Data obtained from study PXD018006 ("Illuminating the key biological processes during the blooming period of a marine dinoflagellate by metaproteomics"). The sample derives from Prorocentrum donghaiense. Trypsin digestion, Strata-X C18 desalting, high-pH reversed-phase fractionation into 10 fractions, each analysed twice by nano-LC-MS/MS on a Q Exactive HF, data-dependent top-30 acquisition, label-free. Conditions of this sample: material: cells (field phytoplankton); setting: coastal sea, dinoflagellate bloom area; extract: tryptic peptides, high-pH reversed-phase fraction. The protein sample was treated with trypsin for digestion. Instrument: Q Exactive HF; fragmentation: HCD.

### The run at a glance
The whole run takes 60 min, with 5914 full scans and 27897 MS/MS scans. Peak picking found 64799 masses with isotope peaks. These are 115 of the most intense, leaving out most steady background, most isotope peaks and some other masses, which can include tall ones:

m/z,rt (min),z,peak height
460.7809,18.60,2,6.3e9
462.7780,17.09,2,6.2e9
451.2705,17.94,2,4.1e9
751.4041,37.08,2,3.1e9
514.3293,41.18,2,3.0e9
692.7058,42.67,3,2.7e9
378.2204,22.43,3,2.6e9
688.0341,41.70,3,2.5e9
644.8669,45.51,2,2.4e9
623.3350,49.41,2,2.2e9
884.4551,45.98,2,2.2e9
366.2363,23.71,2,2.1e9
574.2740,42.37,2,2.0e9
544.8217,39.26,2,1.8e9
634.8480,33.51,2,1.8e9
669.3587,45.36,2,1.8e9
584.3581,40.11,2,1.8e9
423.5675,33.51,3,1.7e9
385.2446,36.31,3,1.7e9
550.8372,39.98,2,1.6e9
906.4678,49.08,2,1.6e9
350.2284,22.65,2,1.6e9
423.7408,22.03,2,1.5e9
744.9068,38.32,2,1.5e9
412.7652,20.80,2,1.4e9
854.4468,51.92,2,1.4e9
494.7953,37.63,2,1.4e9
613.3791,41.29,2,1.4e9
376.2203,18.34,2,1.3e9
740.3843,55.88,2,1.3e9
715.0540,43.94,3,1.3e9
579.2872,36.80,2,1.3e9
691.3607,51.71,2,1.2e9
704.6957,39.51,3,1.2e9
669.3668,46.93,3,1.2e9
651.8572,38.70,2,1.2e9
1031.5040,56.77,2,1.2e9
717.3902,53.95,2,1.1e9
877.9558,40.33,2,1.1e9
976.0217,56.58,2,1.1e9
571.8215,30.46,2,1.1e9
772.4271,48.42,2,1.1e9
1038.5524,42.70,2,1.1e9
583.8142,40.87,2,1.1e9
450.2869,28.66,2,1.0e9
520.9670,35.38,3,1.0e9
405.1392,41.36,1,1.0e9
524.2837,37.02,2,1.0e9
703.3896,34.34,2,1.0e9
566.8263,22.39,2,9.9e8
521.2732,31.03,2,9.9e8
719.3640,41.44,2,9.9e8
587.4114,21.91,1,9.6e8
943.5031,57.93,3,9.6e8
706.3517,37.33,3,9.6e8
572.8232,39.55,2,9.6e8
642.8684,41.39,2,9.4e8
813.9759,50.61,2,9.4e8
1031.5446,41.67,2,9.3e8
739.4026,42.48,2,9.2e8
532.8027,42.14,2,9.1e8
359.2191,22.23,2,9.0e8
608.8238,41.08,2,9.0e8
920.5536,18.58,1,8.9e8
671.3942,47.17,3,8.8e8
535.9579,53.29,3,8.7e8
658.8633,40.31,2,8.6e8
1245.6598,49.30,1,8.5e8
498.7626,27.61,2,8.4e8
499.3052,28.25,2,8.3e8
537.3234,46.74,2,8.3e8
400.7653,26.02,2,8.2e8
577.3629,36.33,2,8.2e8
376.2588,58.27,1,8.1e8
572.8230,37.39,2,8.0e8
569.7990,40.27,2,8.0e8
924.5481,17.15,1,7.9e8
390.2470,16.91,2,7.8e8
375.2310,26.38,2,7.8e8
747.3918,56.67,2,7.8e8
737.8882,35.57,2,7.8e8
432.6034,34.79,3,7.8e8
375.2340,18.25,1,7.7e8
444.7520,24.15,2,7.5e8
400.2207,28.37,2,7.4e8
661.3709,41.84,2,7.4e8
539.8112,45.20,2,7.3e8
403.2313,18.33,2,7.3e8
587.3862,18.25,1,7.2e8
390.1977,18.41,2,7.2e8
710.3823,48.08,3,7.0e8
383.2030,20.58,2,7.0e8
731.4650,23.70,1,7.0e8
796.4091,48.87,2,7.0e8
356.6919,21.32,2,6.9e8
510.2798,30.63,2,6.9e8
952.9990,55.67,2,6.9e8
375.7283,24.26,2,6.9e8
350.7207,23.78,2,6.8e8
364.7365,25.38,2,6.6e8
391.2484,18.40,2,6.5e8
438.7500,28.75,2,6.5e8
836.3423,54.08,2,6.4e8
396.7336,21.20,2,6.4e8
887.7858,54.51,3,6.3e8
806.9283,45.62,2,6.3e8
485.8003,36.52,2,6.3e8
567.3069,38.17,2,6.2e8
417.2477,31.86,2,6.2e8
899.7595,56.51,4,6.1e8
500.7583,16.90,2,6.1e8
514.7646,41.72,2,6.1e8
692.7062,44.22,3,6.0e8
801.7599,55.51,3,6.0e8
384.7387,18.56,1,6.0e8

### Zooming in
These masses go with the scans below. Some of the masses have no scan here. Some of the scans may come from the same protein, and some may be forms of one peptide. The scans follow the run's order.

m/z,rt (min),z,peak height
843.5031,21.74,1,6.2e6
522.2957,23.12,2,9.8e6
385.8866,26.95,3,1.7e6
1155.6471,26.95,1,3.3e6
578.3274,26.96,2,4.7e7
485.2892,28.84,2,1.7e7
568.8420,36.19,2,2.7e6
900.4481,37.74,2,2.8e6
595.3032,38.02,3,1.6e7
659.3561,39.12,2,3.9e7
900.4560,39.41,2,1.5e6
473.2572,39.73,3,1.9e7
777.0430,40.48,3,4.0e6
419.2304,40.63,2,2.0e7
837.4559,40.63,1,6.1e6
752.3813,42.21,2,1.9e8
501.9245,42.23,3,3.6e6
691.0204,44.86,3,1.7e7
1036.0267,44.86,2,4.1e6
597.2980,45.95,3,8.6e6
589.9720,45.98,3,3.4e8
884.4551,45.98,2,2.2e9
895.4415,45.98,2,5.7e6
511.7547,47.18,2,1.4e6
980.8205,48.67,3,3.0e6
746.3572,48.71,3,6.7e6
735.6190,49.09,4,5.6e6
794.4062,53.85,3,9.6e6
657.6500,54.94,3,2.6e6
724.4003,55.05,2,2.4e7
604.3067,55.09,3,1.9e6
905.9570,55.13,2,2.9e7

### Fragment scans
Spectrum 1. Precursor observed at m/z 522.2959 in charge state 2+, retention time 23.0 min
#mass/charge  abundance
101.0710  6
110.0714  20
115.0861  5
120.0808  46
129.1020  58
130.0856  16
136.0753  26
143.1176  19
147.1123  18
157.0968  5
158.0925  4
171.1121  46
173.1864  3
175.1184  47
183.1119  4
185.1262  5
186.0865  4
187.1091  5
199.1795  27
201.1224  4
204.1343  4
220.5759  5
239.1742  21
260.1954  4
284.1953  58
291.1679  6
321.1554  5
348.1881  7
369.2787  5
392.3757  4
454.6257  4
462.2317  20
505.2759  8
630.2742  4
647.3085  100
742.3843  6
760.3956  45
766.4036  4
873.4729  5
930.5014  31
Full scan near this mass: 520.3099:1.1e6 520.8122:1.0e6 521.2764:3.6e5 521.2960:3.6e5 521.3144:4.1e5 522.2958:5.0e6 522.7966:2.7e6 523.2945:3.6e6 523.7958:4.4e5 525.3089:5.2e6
Proposed sequence: IGLIGQNGSGK (99%)
Peak labels: 147.11 (y1) | 204.13 (y2) | 291.17 (y3) | 348.19 (y4) | 462.23 (y5) | 647.31 (y7) | 760.40 (y8) | 873.47 (y9) | 930.50 (y10) | 171.11 (b2) | 284.20 (b3) | 129.10 (y1-H2O) | 130.09 (y1-NH3) | 187.11 (y2-NH3) | 630.27 (y7-NH3) | 742.38 (y8-H2O) | 143.12 (a2) | 158.09 (internal GQ-CO) | 186.09 (internal GQ) | 101.07 (immonium Q)

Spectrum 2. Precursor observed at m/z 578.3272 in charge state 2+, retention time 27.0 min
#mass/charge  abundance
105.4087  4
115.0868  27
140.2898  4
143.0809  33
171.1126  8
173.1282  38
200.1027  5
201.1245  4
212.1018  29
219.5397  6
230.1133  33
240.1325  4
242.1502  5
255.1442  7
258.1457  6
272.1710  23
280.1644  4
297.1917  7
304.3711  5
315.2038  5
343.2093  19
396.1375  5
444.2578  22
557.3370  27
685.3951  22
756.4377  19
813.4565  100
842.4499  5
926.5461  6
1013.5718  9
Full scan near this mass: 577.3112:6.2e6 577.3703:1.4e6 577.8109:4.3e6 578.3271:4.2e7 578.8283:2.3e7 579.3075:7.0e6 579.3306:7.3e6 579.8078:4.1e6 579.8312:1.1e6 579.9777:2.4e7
Proposed sequence: AASLGAQLTAPR (99%)
Peak labels: 272.17 (y2) | 343.21 (y3) | 444.26 (y4) | 557.34 (y5) | 685.40 (y6) | 756.44 (y7) | 926.55 (y9) | 1013.57 (y10) | 143.08 (b2) | 230.11 (b3) | 813.46 (b9) | 255.14 (y2-NH3) | 212.10 (b3-H2O) | 115.09 (a2) | 171.11 (internal LG) | 173.13 (internal SL-CO) | 200.10 (internal AQ) | 201.12 (internal SL) | 240.13 (internal SLG-H2O) | 242.15 (internal QL) | 258.15 (internal SLG)

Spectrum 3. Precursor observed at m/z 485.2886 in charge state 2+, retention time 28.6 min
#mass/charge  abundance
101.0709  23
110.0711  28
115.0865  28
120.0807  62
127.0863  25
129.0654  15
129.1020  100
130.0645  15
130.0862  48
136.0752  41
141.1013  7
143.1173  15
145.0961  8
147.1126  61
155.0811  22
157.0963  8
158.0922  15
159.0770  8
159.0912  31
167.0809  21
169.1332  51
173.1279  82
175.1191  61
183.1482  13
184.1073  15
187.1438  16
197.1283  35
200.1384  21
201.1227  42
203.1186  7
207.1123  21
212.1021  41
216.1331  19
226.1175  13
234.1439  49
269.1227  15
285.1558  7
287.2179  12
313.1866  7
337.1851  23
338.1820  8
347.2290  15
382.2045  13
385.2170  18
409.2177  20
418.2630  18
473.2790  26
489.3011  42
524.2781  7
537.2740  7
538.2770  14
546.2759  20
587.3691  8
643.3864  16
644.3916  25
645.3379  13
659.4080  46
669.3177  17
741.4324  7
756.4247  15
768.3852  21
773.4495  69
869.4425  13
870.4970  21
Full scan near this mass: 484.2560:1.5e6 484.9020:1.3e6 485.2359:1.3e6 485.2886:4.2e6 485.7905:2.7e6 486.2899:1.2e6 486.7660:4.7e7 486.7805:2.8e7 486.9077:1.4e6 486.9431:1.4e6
Proposed sequence: VPNGLAALSK (50%); or VPNGLAAISK (50%)
Leucine and isoleucine cannot be told apart here.
Peak labels (first sequence): 147.11 (y1) | 234.14 (y2) | 347.23 (y3) | 418.26 (y4) | 489.30 (y5) | 659.41 (y7) | 773.45 (y8) | 870.50 (y9) | 197.13 (b2) | 129.10 (y1-H2O) | 130.09 (y1-NH3) | 216.13 (y2-H2O) | 756.42 (y8-NH3) | 169.13 (a2) | 269.12 (internal PNG) | 285.16 (internal NGL) | 313.19 (internal GLAA) | 382.20 (internal PNGL) | 524.28 (internal PNGLAA)

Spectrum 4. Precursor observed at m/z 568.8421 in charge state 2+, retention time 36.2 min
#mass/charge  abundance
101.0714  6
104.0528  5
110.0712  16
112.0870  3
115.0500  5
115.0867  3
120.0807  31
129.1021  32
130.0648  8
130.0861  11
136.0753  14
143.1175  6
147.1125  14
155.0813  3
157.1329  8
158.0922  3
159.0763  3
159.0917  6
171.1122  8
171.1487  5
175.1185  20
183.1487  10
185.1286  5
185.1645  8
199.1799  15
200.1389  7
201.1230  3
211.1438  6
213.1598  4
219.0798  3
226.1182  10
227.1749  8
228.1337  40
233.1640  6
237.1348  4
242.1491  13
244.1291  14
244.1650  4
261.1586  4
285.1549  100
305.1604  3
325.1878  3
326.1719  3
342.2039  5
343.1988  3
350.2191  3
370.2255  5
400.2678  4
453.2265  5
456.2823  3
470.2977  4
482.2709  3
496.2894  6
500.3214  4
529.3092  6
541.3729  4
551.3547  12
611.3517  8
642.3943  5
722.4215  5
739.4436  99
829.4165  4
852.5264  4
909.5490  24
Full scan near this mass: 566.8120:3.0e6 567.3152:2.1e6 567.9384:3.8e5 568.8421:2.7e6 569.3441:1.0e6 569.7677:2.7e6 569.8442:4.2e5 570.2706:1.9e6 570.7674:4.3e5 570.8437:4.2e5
Proposed sequence: [Carbamyl]-AIGLPIERPK (85%)
Peak labels: 147.11 (y1) | 244.17 (y2) | 400.27 (y3) | 529.31 (y4) | 642.39 (y5) | 739.44 (y6) | 370.23 (y6 2+) | 852.53 (y7) | 909.55 (y8) | 115.05 (b1) | 228.13 (b2) | 285.15 (b3) | 129.10 (y1-H2O) | 130.09 (y1-NH3) | 722.42 (y6-NH3) | 200.14 (a2) | 143.12 (internal IG-CO) | 171.11 (internal IG) | 183.15 (internal LP-CO) | 211.14 (internal LP) | 496.29 (internal PIER) | 112.09 (immonium R-NH3)

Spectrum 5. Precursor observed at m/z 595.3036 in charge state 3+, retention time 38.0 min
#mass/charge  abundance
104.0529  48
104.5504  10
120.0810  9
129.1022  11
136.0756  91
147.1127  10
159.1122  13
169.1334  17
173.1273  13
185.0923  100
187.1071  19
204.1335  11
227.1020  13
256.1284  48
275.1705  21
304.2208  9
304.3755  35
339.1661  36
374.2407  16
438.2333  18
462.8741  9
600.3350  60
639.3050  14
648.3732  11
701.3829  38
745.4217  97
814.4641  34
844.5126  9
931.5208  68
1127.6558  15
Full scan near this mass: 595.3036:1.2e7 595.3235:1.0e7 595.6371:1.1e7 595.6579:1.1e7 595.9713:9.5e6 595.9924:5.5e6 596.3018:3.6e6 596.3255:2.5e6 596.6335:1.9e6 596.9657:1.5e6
Proposed sequence: VSMLATM[Oxidation]GYITPEVAGK (65%); or VSM[Oxidation]LATMGYITPEVAGK (35%)
The doubt is over which residue is modified.
Peak labels (first sequence): 147.11 (y1) | 204.13 (y2) | 275.17 (y3) | 374.24 (y4) | 600.34 (y6) | 701.38 (y7) | 814.46 (y8) | 187.11 (b2) | 129.10 (y1-H2O) | 159.11 (a2) | 104.05 (immonium M) | 136.08 (immonium Y)

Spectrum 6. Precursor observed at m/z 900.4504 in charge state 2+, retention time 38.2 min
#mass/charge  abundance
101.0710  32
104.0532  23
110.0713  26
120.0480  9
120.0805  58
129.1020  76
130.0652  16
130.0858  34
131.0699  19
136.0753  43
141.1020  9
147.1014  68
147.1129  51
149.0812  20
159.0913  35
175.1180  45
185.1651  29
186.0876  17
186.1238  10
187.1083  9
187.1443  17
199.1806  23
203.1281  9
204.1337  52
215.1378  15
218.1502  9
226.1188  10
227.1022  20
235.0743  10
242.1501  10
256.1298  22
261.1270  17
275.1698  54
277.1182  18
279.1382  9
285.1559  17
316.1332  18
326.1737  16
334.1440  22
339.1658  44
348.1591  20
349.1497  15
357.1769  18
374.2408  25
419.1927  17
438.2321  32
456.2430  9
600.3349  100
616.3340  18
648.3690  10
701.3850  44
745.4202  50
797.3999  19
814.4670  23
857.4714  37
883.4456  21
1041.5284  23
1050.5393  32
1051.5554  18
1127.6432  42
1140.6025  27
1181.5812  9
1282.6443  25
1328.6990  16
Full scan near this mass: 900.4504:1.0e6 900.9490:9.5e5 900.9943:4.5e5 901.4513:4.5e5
Proposed sequence: no confident match

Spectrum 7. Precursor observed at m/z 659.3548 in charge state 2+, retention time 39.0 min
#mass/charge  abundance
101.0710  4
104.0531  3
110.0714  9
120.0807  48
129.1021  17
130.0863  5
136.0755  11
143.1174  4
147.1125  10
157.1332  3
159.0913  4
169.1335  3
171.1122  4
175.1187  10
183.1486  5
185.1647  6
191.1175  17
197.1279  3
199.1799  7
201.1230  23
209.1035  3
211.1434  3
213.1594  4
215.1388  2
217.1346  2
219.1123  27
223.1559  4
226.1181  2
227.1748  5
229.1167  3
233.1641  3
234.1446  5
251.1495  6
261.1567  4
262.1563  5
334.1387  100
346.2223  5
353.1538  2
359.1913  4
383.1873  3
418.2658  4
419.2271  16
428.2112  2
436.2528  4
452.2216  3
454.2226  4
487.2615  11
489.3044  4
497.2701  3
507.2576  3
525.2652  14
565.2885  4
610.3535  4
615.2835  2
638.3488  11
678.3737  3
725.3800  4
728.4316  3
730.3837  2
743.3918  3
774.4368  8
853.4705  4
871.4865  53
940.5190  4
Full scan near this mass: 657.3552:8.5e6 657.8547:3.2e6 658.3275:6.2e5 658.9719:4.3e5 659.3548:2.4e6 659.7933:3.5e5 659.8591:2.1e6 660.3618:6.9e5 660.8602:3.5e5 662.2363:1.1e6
Proposed sequence: FADIPN[Deamidated]GLAAISK (50%); or FADIPN[Deamidated]GLAALSK (50%)
Leucine and isoleucine cannot be told apart here.
Peak labels (first sequence): 147.11 (y1) | 234.14 (y2) | 418.27 (y4) | 489.30 (y5) | 774.44 (y8) | 871.49 (y9) | 219.11 (b2) | 334.14 (b3) | 129.10 (y1-H2O) | 130.09 (y1-NH3) | 853.47 (y9-H2O) | 191.12 (a2) | 143.12 (internal GL-CO) | 171.11 (internal GL) | 183.15 (internal IP-CO) | 201.12 (internal IS) | 211.14 (internal IP) | 229.12 (internal DI) | 525.27 (internal PN[Deamidated]GLAA) | 120.08 (immonium F)

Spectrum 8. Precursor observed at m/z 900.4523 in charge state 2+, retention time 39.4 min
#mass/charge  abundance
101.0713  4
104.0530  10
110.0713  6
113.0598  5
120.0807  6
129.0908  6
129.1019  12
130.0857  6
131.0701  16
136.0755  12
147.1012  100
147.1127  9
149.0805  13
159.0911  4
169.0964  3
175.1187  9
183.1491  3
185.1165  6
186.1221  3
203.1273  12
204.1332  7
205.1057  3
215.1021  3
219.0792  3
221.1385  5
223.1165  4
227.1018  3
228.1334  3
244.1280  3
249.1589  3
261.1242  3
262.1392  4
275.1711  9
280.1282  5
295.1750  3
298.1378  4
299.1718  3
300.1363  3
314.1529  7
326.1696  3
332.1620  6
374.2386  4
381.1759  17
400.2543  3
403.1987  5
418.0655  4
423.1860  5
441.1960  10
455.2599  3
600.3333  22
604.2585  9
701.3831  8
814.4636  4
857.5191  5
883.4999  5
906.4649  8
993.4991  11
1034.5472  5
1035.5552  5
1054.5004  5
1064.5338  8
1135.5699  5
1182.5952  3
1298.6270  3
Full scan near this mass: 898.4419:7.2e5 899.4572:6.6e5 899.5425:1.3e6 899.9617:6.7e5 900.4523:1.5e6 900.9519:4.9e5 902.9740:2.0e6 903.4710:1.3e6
Proposed sequence: VSM[Oxidation]LATM[Oxidation]GYITPEVAGK (99%)
Peak labels: 147.11 (y1) | 204.13 (y2) | 275.17 (y3) | 374.24 (y4) | 600.33 (y6) | 701.38 (y7) | 814.46 (y8) | 1034.55 (y10) | 129.10 (y1-H2O) | 130.09 (y1-NH3) | 186.12 (y2-H2O) | 169.10 (b2-H2O) | 228.13 (internal VAG) | 326.17 (internal PEV) | 332.16 (internal M[Oxidation]LA) | 104.05 (immonium M) | 136.08 (immonium Y) | 1035.56 (y10 iso1)

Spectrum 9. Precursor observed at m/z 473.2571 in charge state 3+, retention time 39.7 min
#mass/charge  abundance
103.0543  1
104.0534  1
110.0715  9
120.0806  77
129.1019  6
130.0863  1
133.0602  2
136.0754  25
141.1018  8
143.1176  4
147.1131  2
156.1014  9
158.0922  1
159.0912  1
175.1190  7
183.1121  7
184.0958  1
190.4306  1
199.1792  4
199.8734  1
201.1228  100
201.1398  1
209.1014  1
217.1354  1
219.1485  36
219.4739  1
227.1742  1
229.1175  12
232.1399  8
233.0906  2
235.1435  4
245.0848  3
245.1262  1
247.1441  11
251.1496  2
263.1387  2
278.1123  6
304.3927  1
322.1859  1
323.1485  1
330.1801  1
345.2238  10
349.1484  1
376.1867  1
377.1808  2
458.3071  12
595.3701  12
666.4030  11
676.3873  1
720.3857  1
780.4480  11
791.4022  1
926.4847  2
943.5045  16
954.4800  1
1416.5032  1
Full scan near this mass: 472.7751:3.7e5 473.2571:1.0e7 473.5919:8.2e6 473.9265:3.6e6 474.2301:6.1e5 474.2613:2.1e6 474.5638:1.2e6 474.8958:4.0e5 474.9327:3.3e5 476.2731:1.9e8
Proposed sequence: DIFVYNAHLIGR (99%)
Peak labels: 175.12 (y1) | 232.14 (y2) | 345.22 (y3) | 458.31 (y4) | 595.37 (y5) | 666.40 (y6) | 780.45 (y7) | 943.50 (y8) | 229.12 (b2) | 376.19 (b3) | 158.09 (y1-NH3) | 926.48 (y8-NH3) | 201.12 (a2) | 199.18 (internal LI-CO) | 209.10 (internal AH) | 219.15 (internal FV-CO) | 227.17 (internal LI) | 235.14 (internal VY-CO) | 247.14 (internal FV) | 251.15 (internal HL) | 263.14 (internal VY) | 278.11 (internal YN) | 322.19 (internal AHL) | 323.15 (internal NAH) | 349.15 (internal YNA) | 377.18 (internal VYN) | 110.07 (immonium H) | 120.08 (immonium F) | 136.08 (immonium Y)

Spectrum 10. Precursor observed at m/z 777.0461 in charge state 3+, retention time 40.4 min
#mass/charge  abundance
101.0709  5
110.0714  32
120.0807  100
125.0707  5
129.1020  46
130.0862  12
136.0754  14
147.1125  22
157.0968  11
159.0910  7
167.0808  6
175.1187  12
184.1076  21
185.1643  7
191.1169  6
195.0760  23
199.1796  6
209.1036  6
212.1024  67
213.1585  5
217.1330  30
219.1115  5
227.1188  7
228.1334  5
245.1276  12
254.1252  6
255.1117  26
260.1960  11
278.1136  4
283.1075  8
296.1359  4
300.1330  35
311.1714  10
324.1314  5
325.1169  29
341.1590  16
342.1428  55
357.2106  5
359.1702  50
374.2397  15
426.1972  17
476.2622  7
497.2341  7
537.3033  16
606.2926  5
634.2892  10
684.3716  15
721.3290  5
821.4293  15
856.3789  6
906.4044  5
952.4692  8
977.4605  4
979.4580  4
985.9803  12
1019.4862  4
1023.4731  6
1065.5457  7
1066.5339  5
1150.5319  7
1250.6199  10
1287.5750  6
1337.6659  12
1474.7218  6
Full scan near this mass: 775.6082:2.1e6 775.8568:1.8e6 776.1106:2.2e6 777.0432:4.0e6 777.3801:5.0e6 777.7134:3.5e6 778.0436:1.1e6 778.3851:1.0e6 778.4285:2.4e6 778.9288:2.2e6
Proposed sequence: NPFPNVDAHSGQLMHFYNLK (99%)
Peak labels: 147.11 (y1) | 260.20 (y2) | 374.24 (y3) | 537.30 (y4) | 684.37 (y5) | 821.43 (y6) | 952.47 (y7) | 1065.55 (y8) | 1337.67 (y11) | 1474.72 (y12) | 985.98 (y17 2+) | 212.10 (b2) | 359.17 (b3) | 129.10 (y1-H2O) | 130.09 (y1-NH3) | 357.21 (y3-NH3) | 977.46 (y17-NH3 2+) | 195.08 (b2-NH3) | 341.16 (b3-H2O) | 342.14 (b3-NH3) | 184.11 (a2) | 209.10 (internal AH) | 217.13 (internal PF-CO) | 228.13 (internal NL) | 245.13 (internal PF) | 278.11 (internal YN) | 296.14 (internal AHS) | 311.17 (internal PNV) | 324.13 (internal DAH) | 426.20 (internal PNVD) | 497.23 (internal PNVDA) | 634.29 (internal PNVDAH) | 101.07 (immonium Q) | 110.07 (immonium H) | 120.08 (immonium F) | 136.08 (immonium Y)

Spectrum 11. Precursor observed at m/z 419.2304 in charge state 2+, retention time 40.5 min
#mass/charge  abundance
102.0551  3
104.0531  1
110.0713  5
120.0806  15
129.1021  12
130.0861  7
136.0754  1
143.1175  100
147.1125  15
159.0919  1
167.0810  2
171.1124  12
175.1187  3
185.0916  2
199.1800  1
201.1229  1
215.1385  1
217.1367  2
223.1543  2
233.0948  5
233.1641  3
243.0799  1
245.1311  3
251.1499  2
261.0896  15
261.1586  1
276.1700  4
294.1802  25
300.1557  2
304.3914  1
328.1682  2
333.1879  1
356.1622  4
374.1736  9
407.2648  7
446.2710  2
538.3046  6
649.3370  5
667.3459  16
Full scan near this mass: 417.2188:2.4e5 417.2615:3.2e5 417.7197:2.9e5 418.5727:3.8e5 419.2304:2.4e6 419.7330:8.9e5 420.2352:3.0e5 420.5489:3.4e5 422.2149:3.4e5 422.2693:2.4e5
Proposed sequence: GIEMLFK (95%)
Peak labels: 147.11 (y1) | 294.18 (y2) | 407.26 (y3) | 538.30 (y4) | 667.35 (y5) | 171.11 (b2) | 300.16 (b3) | 129.10 (y1-H2O) | 130.09 (y1-NH3) | 276.17 (y2-H2O) | 649.34 (y5-H2O) | 143.12 (a2) | 217.14 (internal ML-CO) | 233.09 (internal EM-CO) | 233.16 (internal LF-CO) | 243.08 (internal EM-H2O) | 245.13 (internal ML) | 261.09 (internal EM) | 261.16 (internal LF) | 356.16 (internal IEM-H2O) | 374.17 (internal IEM) | 102.06 (immonium E) | 104.05 (immonium M) | 120.08 (immonium F)

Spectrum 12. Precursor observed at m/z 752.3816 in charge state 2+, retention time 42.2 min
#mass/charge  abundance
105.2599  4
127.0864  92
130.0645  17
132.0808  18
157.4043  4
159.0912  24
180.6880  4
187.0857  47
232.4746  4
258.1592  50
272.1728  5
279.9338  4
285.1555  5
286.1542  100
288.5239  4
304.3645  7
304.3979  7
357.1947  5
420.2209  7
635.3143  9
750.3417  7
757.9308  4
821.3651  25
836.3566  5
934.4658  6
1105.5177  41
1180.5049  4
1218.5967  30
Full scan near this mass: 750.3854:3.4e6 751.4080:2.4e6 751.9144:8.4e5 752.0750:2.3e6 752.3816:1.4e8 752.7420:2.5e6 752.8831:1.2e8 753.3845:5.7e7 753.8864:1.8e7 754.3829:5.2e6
Proposed sequence: VWIGNLADNTSWK (99%)
Peak labels: 420.22 (y3) | 635.31 (y5) | 750.34 (y6) | 821.37 (y7) | 934.47 (y8) | 1105.52 (y10) | 1218.60 (y11) | 286.15 (b2) | 258.16 (a2) | 285.16 (internal IGN) | 159.09 (immonium W)

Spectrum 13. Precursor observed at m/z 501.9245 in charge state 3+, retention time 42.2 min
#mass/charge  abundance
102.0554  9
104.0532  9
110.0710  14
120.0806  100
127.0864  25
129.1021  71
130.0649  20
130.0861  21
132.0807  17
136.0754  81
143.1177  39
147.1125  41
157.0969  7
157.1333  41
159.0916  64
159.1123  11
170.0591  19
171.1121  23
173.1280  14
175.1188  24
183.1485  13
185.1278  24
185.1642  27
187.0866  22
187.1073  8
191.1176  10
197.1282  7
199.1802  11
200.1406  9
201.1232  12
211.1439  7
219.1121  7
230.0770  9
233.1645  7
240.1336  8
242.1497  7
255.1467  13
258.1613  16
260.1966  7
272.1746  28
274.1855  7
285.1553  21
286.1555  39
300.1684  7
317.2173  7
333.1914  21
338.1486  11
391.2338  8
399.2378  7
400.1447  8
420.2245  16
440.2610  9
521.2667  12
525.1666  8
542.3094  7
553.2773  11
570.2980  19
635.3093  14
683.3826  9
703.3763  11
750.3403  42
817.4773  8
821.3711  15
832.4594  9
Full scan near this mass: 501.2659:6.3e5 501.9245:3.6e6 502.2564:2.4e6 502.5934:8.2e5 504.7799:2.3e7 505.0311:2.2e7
Same neutral mass as scan 12, at another charge and at about the same time. Recurring here: that scan's b2, y3, y5, y6 and y7.
Proposed sequence: VWIGNLADNTSWK (99%)
Peak labels: 147.11 (y1) | 333.19 (y2) | 420.22 (y3) | 521.27 (y4) | 635.31 (y5) | 750.34 (y6) | 821.37 (y7) | 553.28 (y10 2+) | 286.16 (b2) | 399.24 (b3) | 570.30 (b5) | 683.38 (b6) | 129.10 (y1-H2O) | 130.09 (y1-NH3) | 258.16 (a2) | 542.31 (a5) | 285.16 (internal IGN) | 159.09 (immonium W)

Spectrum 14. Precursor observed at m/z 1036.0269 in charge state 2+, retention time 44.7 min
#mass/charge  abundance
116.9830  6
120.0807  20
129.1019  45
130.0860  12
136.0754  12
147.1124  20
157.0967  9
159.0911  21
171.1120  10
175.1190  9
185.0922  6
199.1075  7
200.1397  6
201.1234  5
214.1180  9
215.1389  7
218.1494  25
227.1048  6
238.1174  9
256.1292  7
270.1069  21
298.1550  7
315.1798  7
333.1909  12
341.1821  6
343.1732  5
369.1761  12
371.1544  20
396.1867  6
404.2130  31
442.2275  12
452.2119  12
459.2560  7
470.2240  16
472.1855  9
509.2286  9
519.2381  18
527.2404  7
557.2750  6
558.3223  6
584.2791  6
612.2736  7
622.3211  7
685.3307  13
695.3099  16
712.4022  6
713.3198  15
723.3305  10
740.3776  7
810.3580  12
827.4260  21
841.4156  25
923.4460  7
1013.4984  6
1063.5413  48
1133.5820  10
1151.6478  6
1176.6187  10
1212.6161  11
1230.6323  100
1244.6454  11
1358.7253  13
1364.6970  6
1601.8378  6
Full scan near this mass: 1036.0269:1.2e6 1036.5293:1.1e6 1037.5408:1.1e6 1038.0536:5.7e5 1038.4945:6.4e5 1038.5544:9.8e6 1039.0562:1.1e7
Proposed sequence: TPGDVGWKPPLLSGFDGEAK (99%)
Peak labels: 147.11 (y1) | 218.15 (y2) | 404.21 (y4) | 519.24 (y5) | 723.33 (y7) | 810.36 (y8) | 923.45 (y9) | 1133.58 (y11) | 1230.63 (y12) | 1358.73 (y13) | 1601.84 (y15) | 199.11 (b2) | 256.13 (b3) | 371.15 (b4) | 470.22 (b5) | 527.24 (b6) | 713.32 (b7) | 841.42 (b8) | 129.10 (y1-H2O) | 130.09 (y1-NH3) | 200.14 (y2-H2O) | 201.12 (y2-NH3) | 1212.62 (y12-H2O) | 238.12 (b3-H2O) | 452.21 (b5-H2O) | 509.23 (b6-H2O) | 695.31 (b7-H2O) | 171.11 (a2) | 442.23 (a5) | 685.33 (a7) | 157.10 (internal VG) | 270.11 (internal PGD) | 315.18 (internal WK) | 343.17 (internal VGW) | 369.18 (internal PGDV) | 612.27 (internal PGDVGW) | 120.08 (immonium F) | 159.09 (immonium W)

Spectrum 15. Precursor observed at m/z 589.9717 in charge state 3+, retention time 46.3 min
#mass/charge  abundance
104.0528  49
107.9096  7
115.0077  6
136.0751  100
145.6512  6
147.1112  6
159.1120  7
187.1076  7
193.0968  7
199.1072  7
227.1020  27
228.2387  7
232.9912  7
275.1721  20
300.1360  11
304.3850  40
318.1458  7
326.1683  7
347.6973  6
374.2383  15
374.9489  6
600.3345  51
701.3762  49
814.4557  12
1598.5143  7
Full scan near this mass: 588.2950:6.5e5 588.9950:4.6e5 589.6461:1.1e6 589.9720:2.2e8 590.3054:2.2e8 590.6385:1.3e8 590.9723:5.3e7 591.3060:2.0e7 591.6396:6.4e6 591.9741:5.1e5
Against scan 8, the neutral mass is about 32.00 Da lighter. The peaks in common include scan 8's y1, y3, y4, y6, y7 and y8.
Proposed sequence: VSMLATMGYITPEVAGK (99%)
Peak labels: 147.11 (y1) | 275.17 (y3) | 374.24 (y4) | 600.33 (y6) | 701.38 (y7) | 814.46 (y8) | 187.11 (b2) | 318.15 (b3) | 300.14 (b3-H2O) | 159.11 (a2) | 199.11 (internal TP) | 227.10 (internal PE) | 326.17 (internal PEV) | 104.05 (immonium M) | 136.08 (immonium Y)

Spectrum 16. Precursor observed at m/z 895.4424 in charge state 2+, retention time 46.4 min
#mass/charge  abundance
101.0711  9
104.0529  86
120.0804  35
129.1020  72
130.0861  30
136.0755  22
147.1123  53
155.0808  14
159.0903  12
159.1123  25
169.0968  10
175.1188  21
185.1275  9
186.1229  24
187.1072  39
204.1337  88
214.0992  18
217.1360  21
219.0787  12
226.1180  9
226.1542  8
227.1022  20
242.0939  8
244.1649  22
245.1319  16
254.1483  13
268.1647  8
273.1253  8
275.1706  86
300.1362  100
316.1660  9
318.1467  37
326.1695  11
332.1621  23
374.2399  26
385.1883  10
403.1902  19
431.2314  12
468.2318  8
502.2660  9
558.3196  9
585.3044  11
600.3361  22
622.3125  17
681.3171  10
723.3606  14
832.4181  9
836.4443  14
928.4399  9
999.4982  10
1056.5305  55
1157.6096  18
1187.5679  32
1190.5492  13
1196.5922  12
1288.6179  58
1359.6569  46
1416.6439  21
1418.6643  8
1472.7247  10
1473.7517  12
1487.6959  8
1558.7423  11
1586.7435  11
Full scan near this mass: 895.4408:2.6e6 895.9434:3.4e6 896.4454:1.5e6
Relative to scan 15, this peptide measures about 21.98 Da heavier. Shared peaks include that scan's b2, b3, y1, y3 and y4. Shifted by that mass: scan 15's y6 to 622.31, y7 to 723.36, y8 to 836.44.
Proposed sequence: VSMLATMGYITPEVAGK plus a sodium ion in place of a proton (+21.982 Da), site not determined (90%)
Peak labels: 147.11 (y1) | 204.13 (y2) | 275.17 (y3) | 374.24 (y4) | 622.31 (y6) | 723.36 (y7) | 836.44 (y8) | 999.50 (y9) | 1056.53 (y10) | 1187.57 (y11) | 1288.62 (y12) | 1359.66 (y13) | 1472.72 (y14) | 187.11 (b2) | 318.15 (b3) | 431.23 (b4) | 502.27 (b5) | 1416.64 (b13) | 1586.74 (b15) | 129.10 (y1-H2O) | 130.09 (y1-NH3) | 186.12 (y2-H2O) | 169.10 (b2-H2O) | 300.14 (b3-H2O) | 585.30 (b6-H2O) | 159.11 (a2) | 185.13 (internal LA) | 217.14 (internal ML-CO) | 219.08 (internal SM) | 245.13 (internal ML) | 316.17 (internal MLA) | 332.16 (internal SML) | 104.05 (immonium M) | 136.08 (immonium Y)

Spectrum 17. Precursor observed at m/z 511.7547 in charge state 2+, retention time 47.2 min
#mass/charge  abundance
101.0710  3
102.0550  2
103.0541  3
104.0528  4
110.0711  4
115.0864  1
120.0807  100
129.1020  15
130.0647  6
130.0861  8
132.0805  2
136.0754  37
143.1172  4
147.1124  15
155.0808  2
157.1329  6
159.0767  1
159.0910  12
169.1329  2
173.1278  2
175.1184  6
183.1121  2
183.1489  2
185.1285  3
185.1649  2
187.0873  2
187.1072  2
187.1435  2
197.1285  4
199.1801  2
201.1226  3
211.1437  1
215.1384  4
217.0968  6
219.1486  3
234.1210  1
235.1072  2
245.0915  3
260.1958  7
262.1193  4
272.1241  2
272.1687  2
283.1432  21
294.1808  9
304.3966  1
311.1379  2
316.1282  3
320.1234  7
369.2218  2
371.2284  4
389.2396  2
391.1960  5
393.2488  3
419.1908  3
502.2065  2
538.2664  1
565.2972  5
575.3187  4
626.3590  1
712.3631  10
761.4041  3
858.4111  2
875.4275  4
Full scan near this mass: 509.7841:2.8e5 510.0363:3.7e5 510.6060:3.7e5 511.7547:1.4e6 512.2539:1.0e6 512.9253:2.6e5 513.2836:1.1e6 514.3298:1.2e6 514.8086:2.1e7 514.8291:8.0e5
Proposed sequence: FYFGDVFK (85%)
Peak labels: 147.11 (y1) | 294.18 (y2) | 393.25 (y3) | 565.30 (y5) | 712.36 (y6) | 875.43 (y7) | 311.14 (b2) | 129.10 (y1-H2O) | 130.09 (y1-NH3) | 283.14 (a2) | 272.12 (internal GDV) | 320.12 (internal FGD) | 419.19 (internal FGDV) | 120.08 (immonium F) | 136.08 (immonium Y)

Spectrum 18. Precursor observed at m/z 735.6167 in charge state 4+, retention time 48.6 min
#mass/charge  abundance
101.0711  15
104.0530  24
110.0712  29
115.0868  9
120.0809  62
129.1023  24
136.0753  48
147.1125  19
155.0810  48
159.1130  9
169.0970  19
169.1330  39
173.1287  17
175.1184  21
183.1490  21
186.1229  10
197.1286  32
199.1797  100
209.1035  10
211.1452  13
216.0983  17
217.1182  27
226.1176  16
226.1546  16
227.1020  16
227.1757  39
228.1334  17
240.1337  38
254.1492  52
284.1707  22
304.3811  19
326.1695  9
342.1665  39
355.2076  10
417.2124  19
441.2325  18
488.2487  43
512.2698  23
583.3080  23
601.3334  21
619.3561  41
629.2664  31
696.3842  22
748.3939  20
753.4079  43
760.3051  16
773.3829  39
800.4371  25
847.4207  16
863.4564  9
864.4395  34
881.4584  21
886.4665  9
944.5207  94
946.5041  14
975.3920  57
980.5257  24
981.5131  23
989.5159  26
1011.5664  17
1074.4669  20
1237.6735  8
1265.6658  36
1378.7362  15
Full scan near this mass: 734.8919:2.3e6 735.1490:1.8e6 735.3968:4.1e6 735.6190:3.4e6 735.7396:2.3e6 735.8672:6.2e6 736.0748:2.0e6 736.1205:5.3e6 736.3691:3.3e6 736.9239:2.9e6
Proposed sequence: VDHNYMTNVPGVYAIGDIVQGPMLAHK (99%)
Peak labels: 147.11 (y1) | 284.17 (y2) | 355.21 (y3) | 696.38 (y6) | 753.41 (y7) | 881.46 (y8) | 441.23 (y8 2+) | 980.53 (y9) | 1265.67 (y12) | 1378.74 (y13) | 629.27 (b5) | 760.31 (b6) | 975.39 (b8) | 1074.47 (b9) | 129.10 (y1-H2O) | 864.44 (y8-NH3) | 254.15 (internal VPG) | 417.21 (internal PGVY) | 488.25 (internal PGVYA) | 601.33 (internal PGVYAI) | 101.07 (immonium Q) | 104.05 (immonium M) | 110.07 (immonium H) | 136.08 (immonium Y)

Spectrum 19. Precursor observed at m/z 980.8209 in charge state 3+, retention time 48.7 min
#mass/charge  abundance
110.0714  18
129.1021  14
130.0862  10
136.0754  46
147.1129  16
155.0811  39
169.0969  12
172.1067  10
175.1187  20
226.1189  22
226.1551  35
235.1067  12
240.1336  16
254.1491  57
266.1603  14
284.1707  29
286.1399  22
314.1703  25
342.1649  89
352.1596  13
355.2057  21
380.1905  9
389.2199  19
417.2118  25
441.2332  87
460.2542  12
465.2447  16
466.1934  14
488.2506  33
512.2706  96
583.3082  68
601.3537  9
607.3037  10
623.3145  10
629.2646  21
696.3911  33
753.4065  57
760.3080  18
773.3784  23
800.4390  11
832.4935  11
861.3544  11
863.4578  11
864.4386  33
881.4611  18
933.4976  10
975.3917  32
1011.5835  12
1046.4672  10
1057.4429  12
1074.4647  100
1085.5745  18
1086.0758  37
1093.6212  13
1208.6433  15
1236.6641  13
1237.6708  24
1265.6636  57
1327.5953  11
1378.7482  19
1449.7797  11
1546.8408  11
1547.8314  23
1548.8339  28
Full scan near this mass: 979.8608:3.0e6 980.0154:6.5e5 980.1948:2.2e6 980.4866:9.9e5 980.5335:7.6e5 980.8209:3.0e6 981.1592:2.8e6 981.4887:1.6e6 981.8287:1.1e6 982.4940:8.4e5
Proposed sequence: VDHNYMTNVPGVYAIGDIVQGPMLAHK as its M+1 isotope (99%)
Peak labels: 147.11 (y1) | 284.17 (y2) | 355.21 (y3) | 696.39 (y6) | 753.41 (y7) | 881.46 (y8) | 441.23 (y8 2+) | 1093.62 (y10) | 1208.64 (y11) | 1265.66 (y12) | 1378.75 (y13) | 1449.78 (y14) | 933.50 (y18 2+) | 352.16 (b3) | 629.26 (b5) | 760.31 (b6) | 861.35 (b7) | 975.39 (b8) | 1074.46 (b9) | 1327.60 (b12) | 129.10 (y1-H2O) | 130.09 (y1-NH3) | 266.16 (y2-H2O) | 864.44 (y8-NH3) | 1057.44 (b9-NH3) | 1046.47 (a9) | 155.08 (internal PG) | 235.11 (internal YA) | 254.15 (internal VPG) | 286.14 (internal IGD) | 417.21 (internal PGVY) | 488.25 (internal PGVYA) | 110.07 (immonium H) | 136.08 (immonium Y)

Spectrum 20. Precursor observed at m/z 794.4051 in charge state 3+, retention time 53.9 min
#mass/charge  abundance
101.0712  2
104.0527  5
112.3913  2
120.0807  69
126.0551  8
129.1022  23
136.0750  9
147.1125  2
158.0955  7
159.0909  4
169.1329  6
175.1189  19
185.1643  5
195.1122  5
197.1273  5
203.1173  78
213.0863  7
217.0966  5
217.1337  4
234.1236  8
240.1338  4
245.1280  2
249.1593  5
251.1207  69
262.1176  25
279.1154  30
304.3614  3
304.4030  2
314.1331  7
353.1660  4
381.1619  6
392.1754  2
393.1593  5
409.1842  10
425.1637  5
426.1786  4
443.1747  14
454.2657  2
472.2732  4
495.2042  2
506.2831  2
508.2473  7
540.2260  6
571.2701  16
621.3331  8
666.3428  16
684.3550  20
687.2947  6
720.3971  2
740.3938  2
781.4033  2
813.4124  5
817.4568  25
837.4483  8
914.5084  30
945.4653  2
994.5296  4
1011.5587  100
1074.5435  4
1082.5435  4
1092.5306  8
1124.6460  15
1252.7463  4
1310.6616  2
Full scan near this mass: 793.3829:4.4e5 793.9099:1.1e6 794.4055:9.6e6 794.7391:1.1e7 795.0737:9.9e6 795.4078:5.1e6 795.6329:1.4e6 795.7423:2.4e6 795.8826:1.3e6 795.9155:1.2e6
Proposed sequence: FMFNFPDTEKLPPPVLAFDR (99%)
Peak labels: 175.12 (y1) | 508.25 (y4) | 621.33 (y5) | 720.40 (y6) | 817.46 (y7) | 914.51 (y8) | 1011.56 (y9) | 506.28 (y9 2+) | 1124.65 (y10) | 1252.75 (y11) | 279.12 (b2) | 426.18 (b3) | 540.23 (b4) | 687.29 (b5) | 994.53 (y9-NH3) | 251.12 (a2) | 169.13 (internal PV-CO) | 195.11 (internal PP) | 197.13 (internal PV) | 213.09 (internal PD) | 217.13 (internal FP-CO) | 234.12 (internal FN-CO) | 245.13 (internal FP) | 262.12 (internal FN) | 314.13 (internal PDT) | 393.16 (internal MFN) | 409.18 (internal FNF) | 443.17 (internal PDTE) | 472.27 (internal TEKL) | 571.27 (internal PDTEK) | 684.36 (internal PDTEKL) | 104.05 (immonium M) | 120.08 (immonium F)

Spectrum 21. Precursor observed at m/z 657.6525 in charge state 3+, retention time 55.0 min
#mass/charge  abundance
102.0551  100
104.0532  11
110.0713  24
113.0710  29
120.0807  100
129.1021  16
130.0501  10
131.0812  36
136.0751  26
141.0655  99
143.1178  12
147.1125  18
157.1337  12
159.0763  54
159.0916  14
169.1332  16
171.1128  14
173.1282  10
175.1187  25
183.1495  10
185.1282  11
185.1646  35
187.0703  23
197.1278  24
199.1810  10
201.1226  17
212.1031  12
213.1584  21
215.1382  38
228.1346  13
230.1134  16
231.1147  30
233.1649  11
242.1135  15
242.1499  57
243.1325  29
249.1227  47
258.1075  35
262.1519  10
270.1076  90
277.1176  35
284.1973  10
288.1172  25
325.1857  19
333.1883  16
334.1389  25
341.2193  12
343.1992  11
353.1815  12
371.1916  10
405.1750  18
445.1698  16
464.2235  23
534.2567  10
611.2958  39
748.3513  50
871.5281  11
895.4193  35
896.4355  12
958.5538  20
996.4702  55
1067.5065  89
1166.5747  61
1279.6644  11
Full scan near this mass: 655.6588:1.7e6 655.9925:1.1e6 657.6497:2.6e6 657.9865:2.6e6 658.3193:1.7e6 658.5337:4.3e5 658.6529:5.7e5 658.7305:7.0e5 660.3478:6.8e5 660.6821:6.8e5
Proposed sequence: GTEFEGAIVATFHFMASR (99%)
Peak labels: 175.12 (y1) | 262.15 (y2) | 333.19 (y3) | 464.22 (y4) | 611.30 (y5) | 748.35 (y6) | 895.42 (y7) | 996.47 (y8) | 1067.51 (y9) | 534.26 (y9 2+) | 1166.57 (y10) | 1279.66 (y11) | 159.08 (b2) | 288.12 (b3) | 141.07 (b2-H2O) | 270.11 (b3-H2O) | 131.08 (a2) | 143.12 (internal VA-CO) | 157.13 (internal AI-CO) | 171.11 (internal VA) | 185.13 (internal AI) | 185.16 (internal IV-CO) | 187.07 (internal EG) | 213.16 (internal IV) | 242.15 (internal GAI) | 249.12 (internal TF) | 258.11 (internal EGA) | 277.12 (internal EF) | 284.20 (internal AIV) | 334.14 (internal FEG) | 341.22 (internal GAIV) | 371.19 (internal EGAI) | 405.18 (internal FEGA) | 102.06 (immonium E) | 104.05 (immonium M) | 110.07 (immonium H) | 120.08 (immonium F)

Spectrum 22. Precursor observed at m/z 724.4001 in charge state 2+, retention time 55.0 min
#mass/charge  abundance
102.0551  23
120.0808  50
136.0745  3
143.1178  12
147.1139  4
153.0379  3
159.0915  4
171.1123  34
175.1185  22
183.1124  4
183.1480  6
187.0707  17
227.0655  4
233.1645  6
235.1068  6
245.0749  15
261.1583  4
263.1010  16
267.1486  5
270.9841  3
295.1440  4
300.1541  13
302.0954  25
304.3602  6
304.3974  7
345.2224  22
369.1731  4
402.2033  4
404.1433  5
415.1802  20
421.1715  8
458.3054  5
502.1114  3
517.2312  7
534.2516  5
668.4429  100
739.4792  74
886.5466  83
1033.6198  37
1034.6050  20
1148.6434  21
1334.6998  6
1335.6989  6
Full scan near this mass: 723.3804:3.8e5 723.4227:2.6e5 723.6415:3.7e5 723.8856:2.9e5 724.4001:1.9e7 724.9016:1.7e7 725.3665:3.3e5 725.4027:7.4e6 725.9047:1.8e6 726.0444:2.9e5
Proposed sequence: LGEDFFAPLIGIR (99%)
Peak labels: 175.12 (y1) | 345.22 (y3) | 458.31 (y4) | 668.44 (y6) | 739.48 (y7) | 886.55 (y8) | 1033.62 (y9) | 1148.64 (y10) | 1334.70 (y12) | 171.11 (b2) | 300.15 (b3) | 415.18 (b4) | 143.12 (a2) | 187.07 (internal GE) | 227.07 (internal ED-H2O) | 235.11 (internal DF-CO) | 245.07 (internal ED) | 263.10 (internal DF) | 267.15 (internal FF-CO) | 295.14 (internal FF) | 302.10 (internal GED) | 102.06 (immonium E) | 120.08 (immonium F) | 1335.70 (y12 iso1)

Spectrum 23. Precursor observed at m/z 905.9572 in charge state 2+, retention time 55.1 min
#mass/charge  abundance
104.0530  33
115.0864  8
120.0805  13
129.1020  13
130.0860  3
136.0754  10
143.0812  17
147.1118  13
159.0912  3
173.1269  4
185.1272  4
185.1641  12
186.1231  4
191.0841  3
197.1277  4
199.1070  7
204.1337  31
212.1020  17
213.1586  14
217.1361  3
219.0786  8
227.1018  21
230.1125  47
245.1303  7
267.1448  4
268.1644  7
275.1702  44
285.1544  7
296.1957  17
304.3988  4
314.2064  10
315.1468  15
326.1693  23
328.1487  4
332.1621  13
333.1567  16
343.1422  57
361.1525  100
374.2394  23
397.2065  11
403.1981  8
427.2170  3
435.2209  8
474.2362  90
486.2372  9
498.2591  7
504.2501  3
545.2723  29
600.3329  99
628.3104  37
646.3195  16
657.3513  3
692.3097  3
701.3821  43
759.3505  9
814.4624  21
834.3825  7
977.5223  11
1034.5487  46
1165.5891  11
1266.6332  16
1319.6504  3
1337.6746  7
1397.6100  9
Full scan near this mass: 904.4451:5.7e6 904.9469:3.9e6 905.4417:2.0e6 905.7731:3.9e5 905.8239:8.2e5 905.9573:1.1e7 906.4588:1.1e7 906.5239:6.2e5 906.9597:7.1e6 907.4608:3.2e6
Compared with scan 15, this peptide measures about 43.01 Da heavier. Recurring here: scan 15's y1, y3, y4, y6, y7 and y8. Shifted by that mass: that scan's b2 to 230.11, b3 to 361.15.
Proposed sequence: [Carbamyl]-VSMLATMGYITPEVAGK (90%)
Peak labels: 147.11 (y1) | 204.13 (y2) | 275.17 (y3) | 374.24 (y4) | 600.33 (y6) | 701.38 (y7) | 814.46 (y8) | 977.52 (y9) | 1034.55 (y10) | 1165.59 (y11) | 1266.63 (y12) | 1337.67 (y13) | 143.08 (b1) | 230.11 (b2) | 361.15 (b3) | 474.24 (b4) | 545.27 (b5) | 646.32 (b6) | 834.38 (b8) | 129.10 (y1-H2O) | 130.09 (y1-NH3) | 186.12 (y2-H2O) | 1319.65 (y13-H2O) | 212.10 (b2-H2O) | 343.14 (b3-H2O) | 628.31 (b6-H2O) | 759.35 (b7-H2O) | 115.09 (a1) | 333.16 (a3) | 185.13 (internal LA) | 191.08 (internal SM-CO) | 199.11 (internal TP) | 217.14 (internal ML-CO) | 219.08 (internal SM) | 227.10 (internal PE) | 245.13 (internal ML) | 326.17 (internal PEV) | 328.15 (internal TPE) | 332.16 (internal SML) | 397.21 (internal PEVA) | 403.20 (internal SMLA) | 427.22 (internal TPEV) | 435.22 (internal GYIT) | 104.05 (immonium M) | 136.08 (immonium Y)

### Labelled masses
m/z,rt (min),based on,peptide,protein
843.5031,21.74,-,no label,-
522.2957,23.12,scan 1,IGLIGQNGSGK,a variant or close relative of ABC transporter domain-containing protein (A0ABN9UKU3)
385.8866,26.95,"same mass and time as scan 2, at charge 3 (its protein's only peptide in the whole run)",AASLGAQLTAPR,"2-oxoglutarate dehydrogenase, mitochondrial (A0ABN9SUZ5) (rests on one peptide)"
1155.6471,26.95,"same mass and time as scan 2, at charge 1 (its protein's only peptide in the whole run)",AASLGAQLTAPR,"2-oxoglutarate dehydrogenase, mitochondrial (A0ABN9SUZ5) (rests on one peptide)"
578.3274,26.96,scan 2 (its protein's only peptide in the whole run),AASLGAQLTAPR,"2-oxoglutarate dehydrogenase, mitochondrial (A0ABN9SUZ5) (rests on one peptide)"
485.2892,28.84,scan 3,VPNGLAALSK (I or L uncertain),Uncharacterized protein (A0ABN9X2D2)
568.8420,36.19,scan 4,[Carbamyl]-AIGLPIERPK,Citrate synthase (A0ABN9WCP8)
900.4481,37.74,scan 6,no label,-
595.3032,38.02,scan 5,VSMLATM[Oxidation]GYITPEVAGK (site uncertain),Uncharacterized protein (A0ABN9X2D2)
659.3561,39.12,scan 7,FADIPN[Deamidated]GLAAISK (I or L uncertain),Uncharacterized protein (A0ABN9X2D2)
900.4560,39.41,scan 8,VSM[Oxidation]LATM[Oxidation]GYITPEVAGK,Uncharacterized protein (A0ABN9X2D2)
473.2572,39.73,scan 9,DIFVYNAHLIGR,CSD domain-containing protein (A0ABN9QWW7)
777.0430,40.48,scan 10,NPFPNVDAHSGQLMHFYNLK,Citrate synthase (A0ABN9WCP8)
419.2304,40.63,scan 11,GIEMLFK,Dihydrolipoyl dehydrogenase (A0ABN9RX77)
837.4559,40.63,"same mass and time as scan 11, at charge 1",GIEMLFK,Dihydrolipoyl dehydrogenase (A0ABN9RX77)
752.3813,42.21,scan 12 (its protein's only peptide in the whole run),VWIGNLADNTSWK,RRM domain-containing protein (A0ABN9V7G0) (rests on one peptide)
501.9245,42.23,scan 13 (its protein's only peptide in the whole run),VWIGNLADNTSWK,RRM domain-containing protein (A0ABN9V7G0) (rests on one peptide)
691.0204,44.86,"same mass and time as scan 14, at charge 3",TPGDVGWKPPLLSGFDGEAK,Uncharacterized protein (A0ABN9X2D2)
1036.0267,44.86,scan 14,TPGDVGWKPPLLSGFDGEAK,Uncharacterized protein (A0ABN9X2D2)
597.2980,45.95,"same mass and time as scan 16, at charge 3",VSMLATMGYITPEVAGK with a sodium ion in place of a proton (+21.982 Da); the site is not settled,Uncharacterized protein (A0ABN9X2D2)
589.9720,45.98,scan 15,VSMLATMGYITPEVAGK,Uncharacterized protein (A0ABN9X2D2)
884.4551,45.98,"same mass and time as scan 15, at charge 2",VSMLATMGYITPEVAGK,Uncharacterized protein (A0ABN9X2D2)
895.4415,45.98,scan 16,"VSMLATMGYITPEVAGK and a sodium ion in place of a proton (+21.982 Da), position not fixed by the fragments",Uncharacterized protein (A0ABN9X2D2)
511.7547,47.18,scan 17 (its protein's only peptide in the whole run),FYFGDVFK,Fe2OG dioxygenase domain-containing protein (A0ABN9VCN4) (rests on one peptide)
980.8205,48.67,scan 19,VDHNYMTNVPGVYAIGDIVQGPMLAHK as its M+1 isotope,Dihydrolipoyl dehydrogenase (A0ABN9RX77)
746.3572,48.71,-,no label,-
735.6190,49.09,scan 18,VDHNYMTNVPGVYAIGDIVQGPMLAHK,Dihydrolipoyl dehydrogenase (A0ABN9RX77)
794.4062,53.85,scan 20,FMFNFPDTEKLPPPVLAFDR,ABC transporter domain-containing protein (A0ABN9UKU3)
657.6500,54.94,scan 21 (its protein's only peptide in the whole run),GTEFEGAIVATFHFMASR,Translocon Sec61/SecY plug domain-containing protein (A0ABN9V2Q3) (rests on one peptide)
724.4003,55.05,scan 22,LGEDFFAPLIGIR,CSD domain-containing protein (A0ABN9QWW7)
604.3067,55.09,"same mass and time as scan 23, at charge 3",[Carbamyl]-VSMLATMGYITPEVAGK,Uncharacterized protein (A0ABN9X2D2)
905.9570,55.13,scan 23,[Carbamyl]-VSMLATMGYITPEVAGK,Uncharacterized protein (A0ABN9X2D2)

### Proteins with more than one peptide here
- Scans 1 and 20: 2 peptides of ABC transporter domain-containing protein (PCOR1329_LOCUS49428, A0ABN9UKU3, Prorocentrum cordatum) or of its close relatives.
- Scans 3, 5, 7, 8, 14, 15, 16 and 23: 4 peptides of Uncharacterized protein (PCOR1329_LOCUS72770, A0ABN9X2D2, Prorocentrum cordatum). These scans cover residues 418-434, 490-509, 624-636 and 802-811 of its 1127 residues.
- Scans 4 and 10: 2 peptides of Citrate synthase (PCOR1329_LOCUS66132, A0ABN9WCP8, Prorocentrum cordatum). These scans cover residues 400-419 and 445-454 of its 467 residues.
- Scans 9 and 22: 2 peptides of CSD domain-containing protein (PCOR1329_LOCUS14223, A0ABN9QWW7, Prorocentrum cordatum). These scans cover residues 63-75 and 120-131 of its 708 residues.
- Scans 11, 18 and 19: 2 peptides of Dihydrolipoyl dehydrogenase (PCOR1329_LOCUS24523, A0ABN9RX77, Prorocentrum cordatum). These scans cover residues 15-21 and 217-243 of its 798 residues.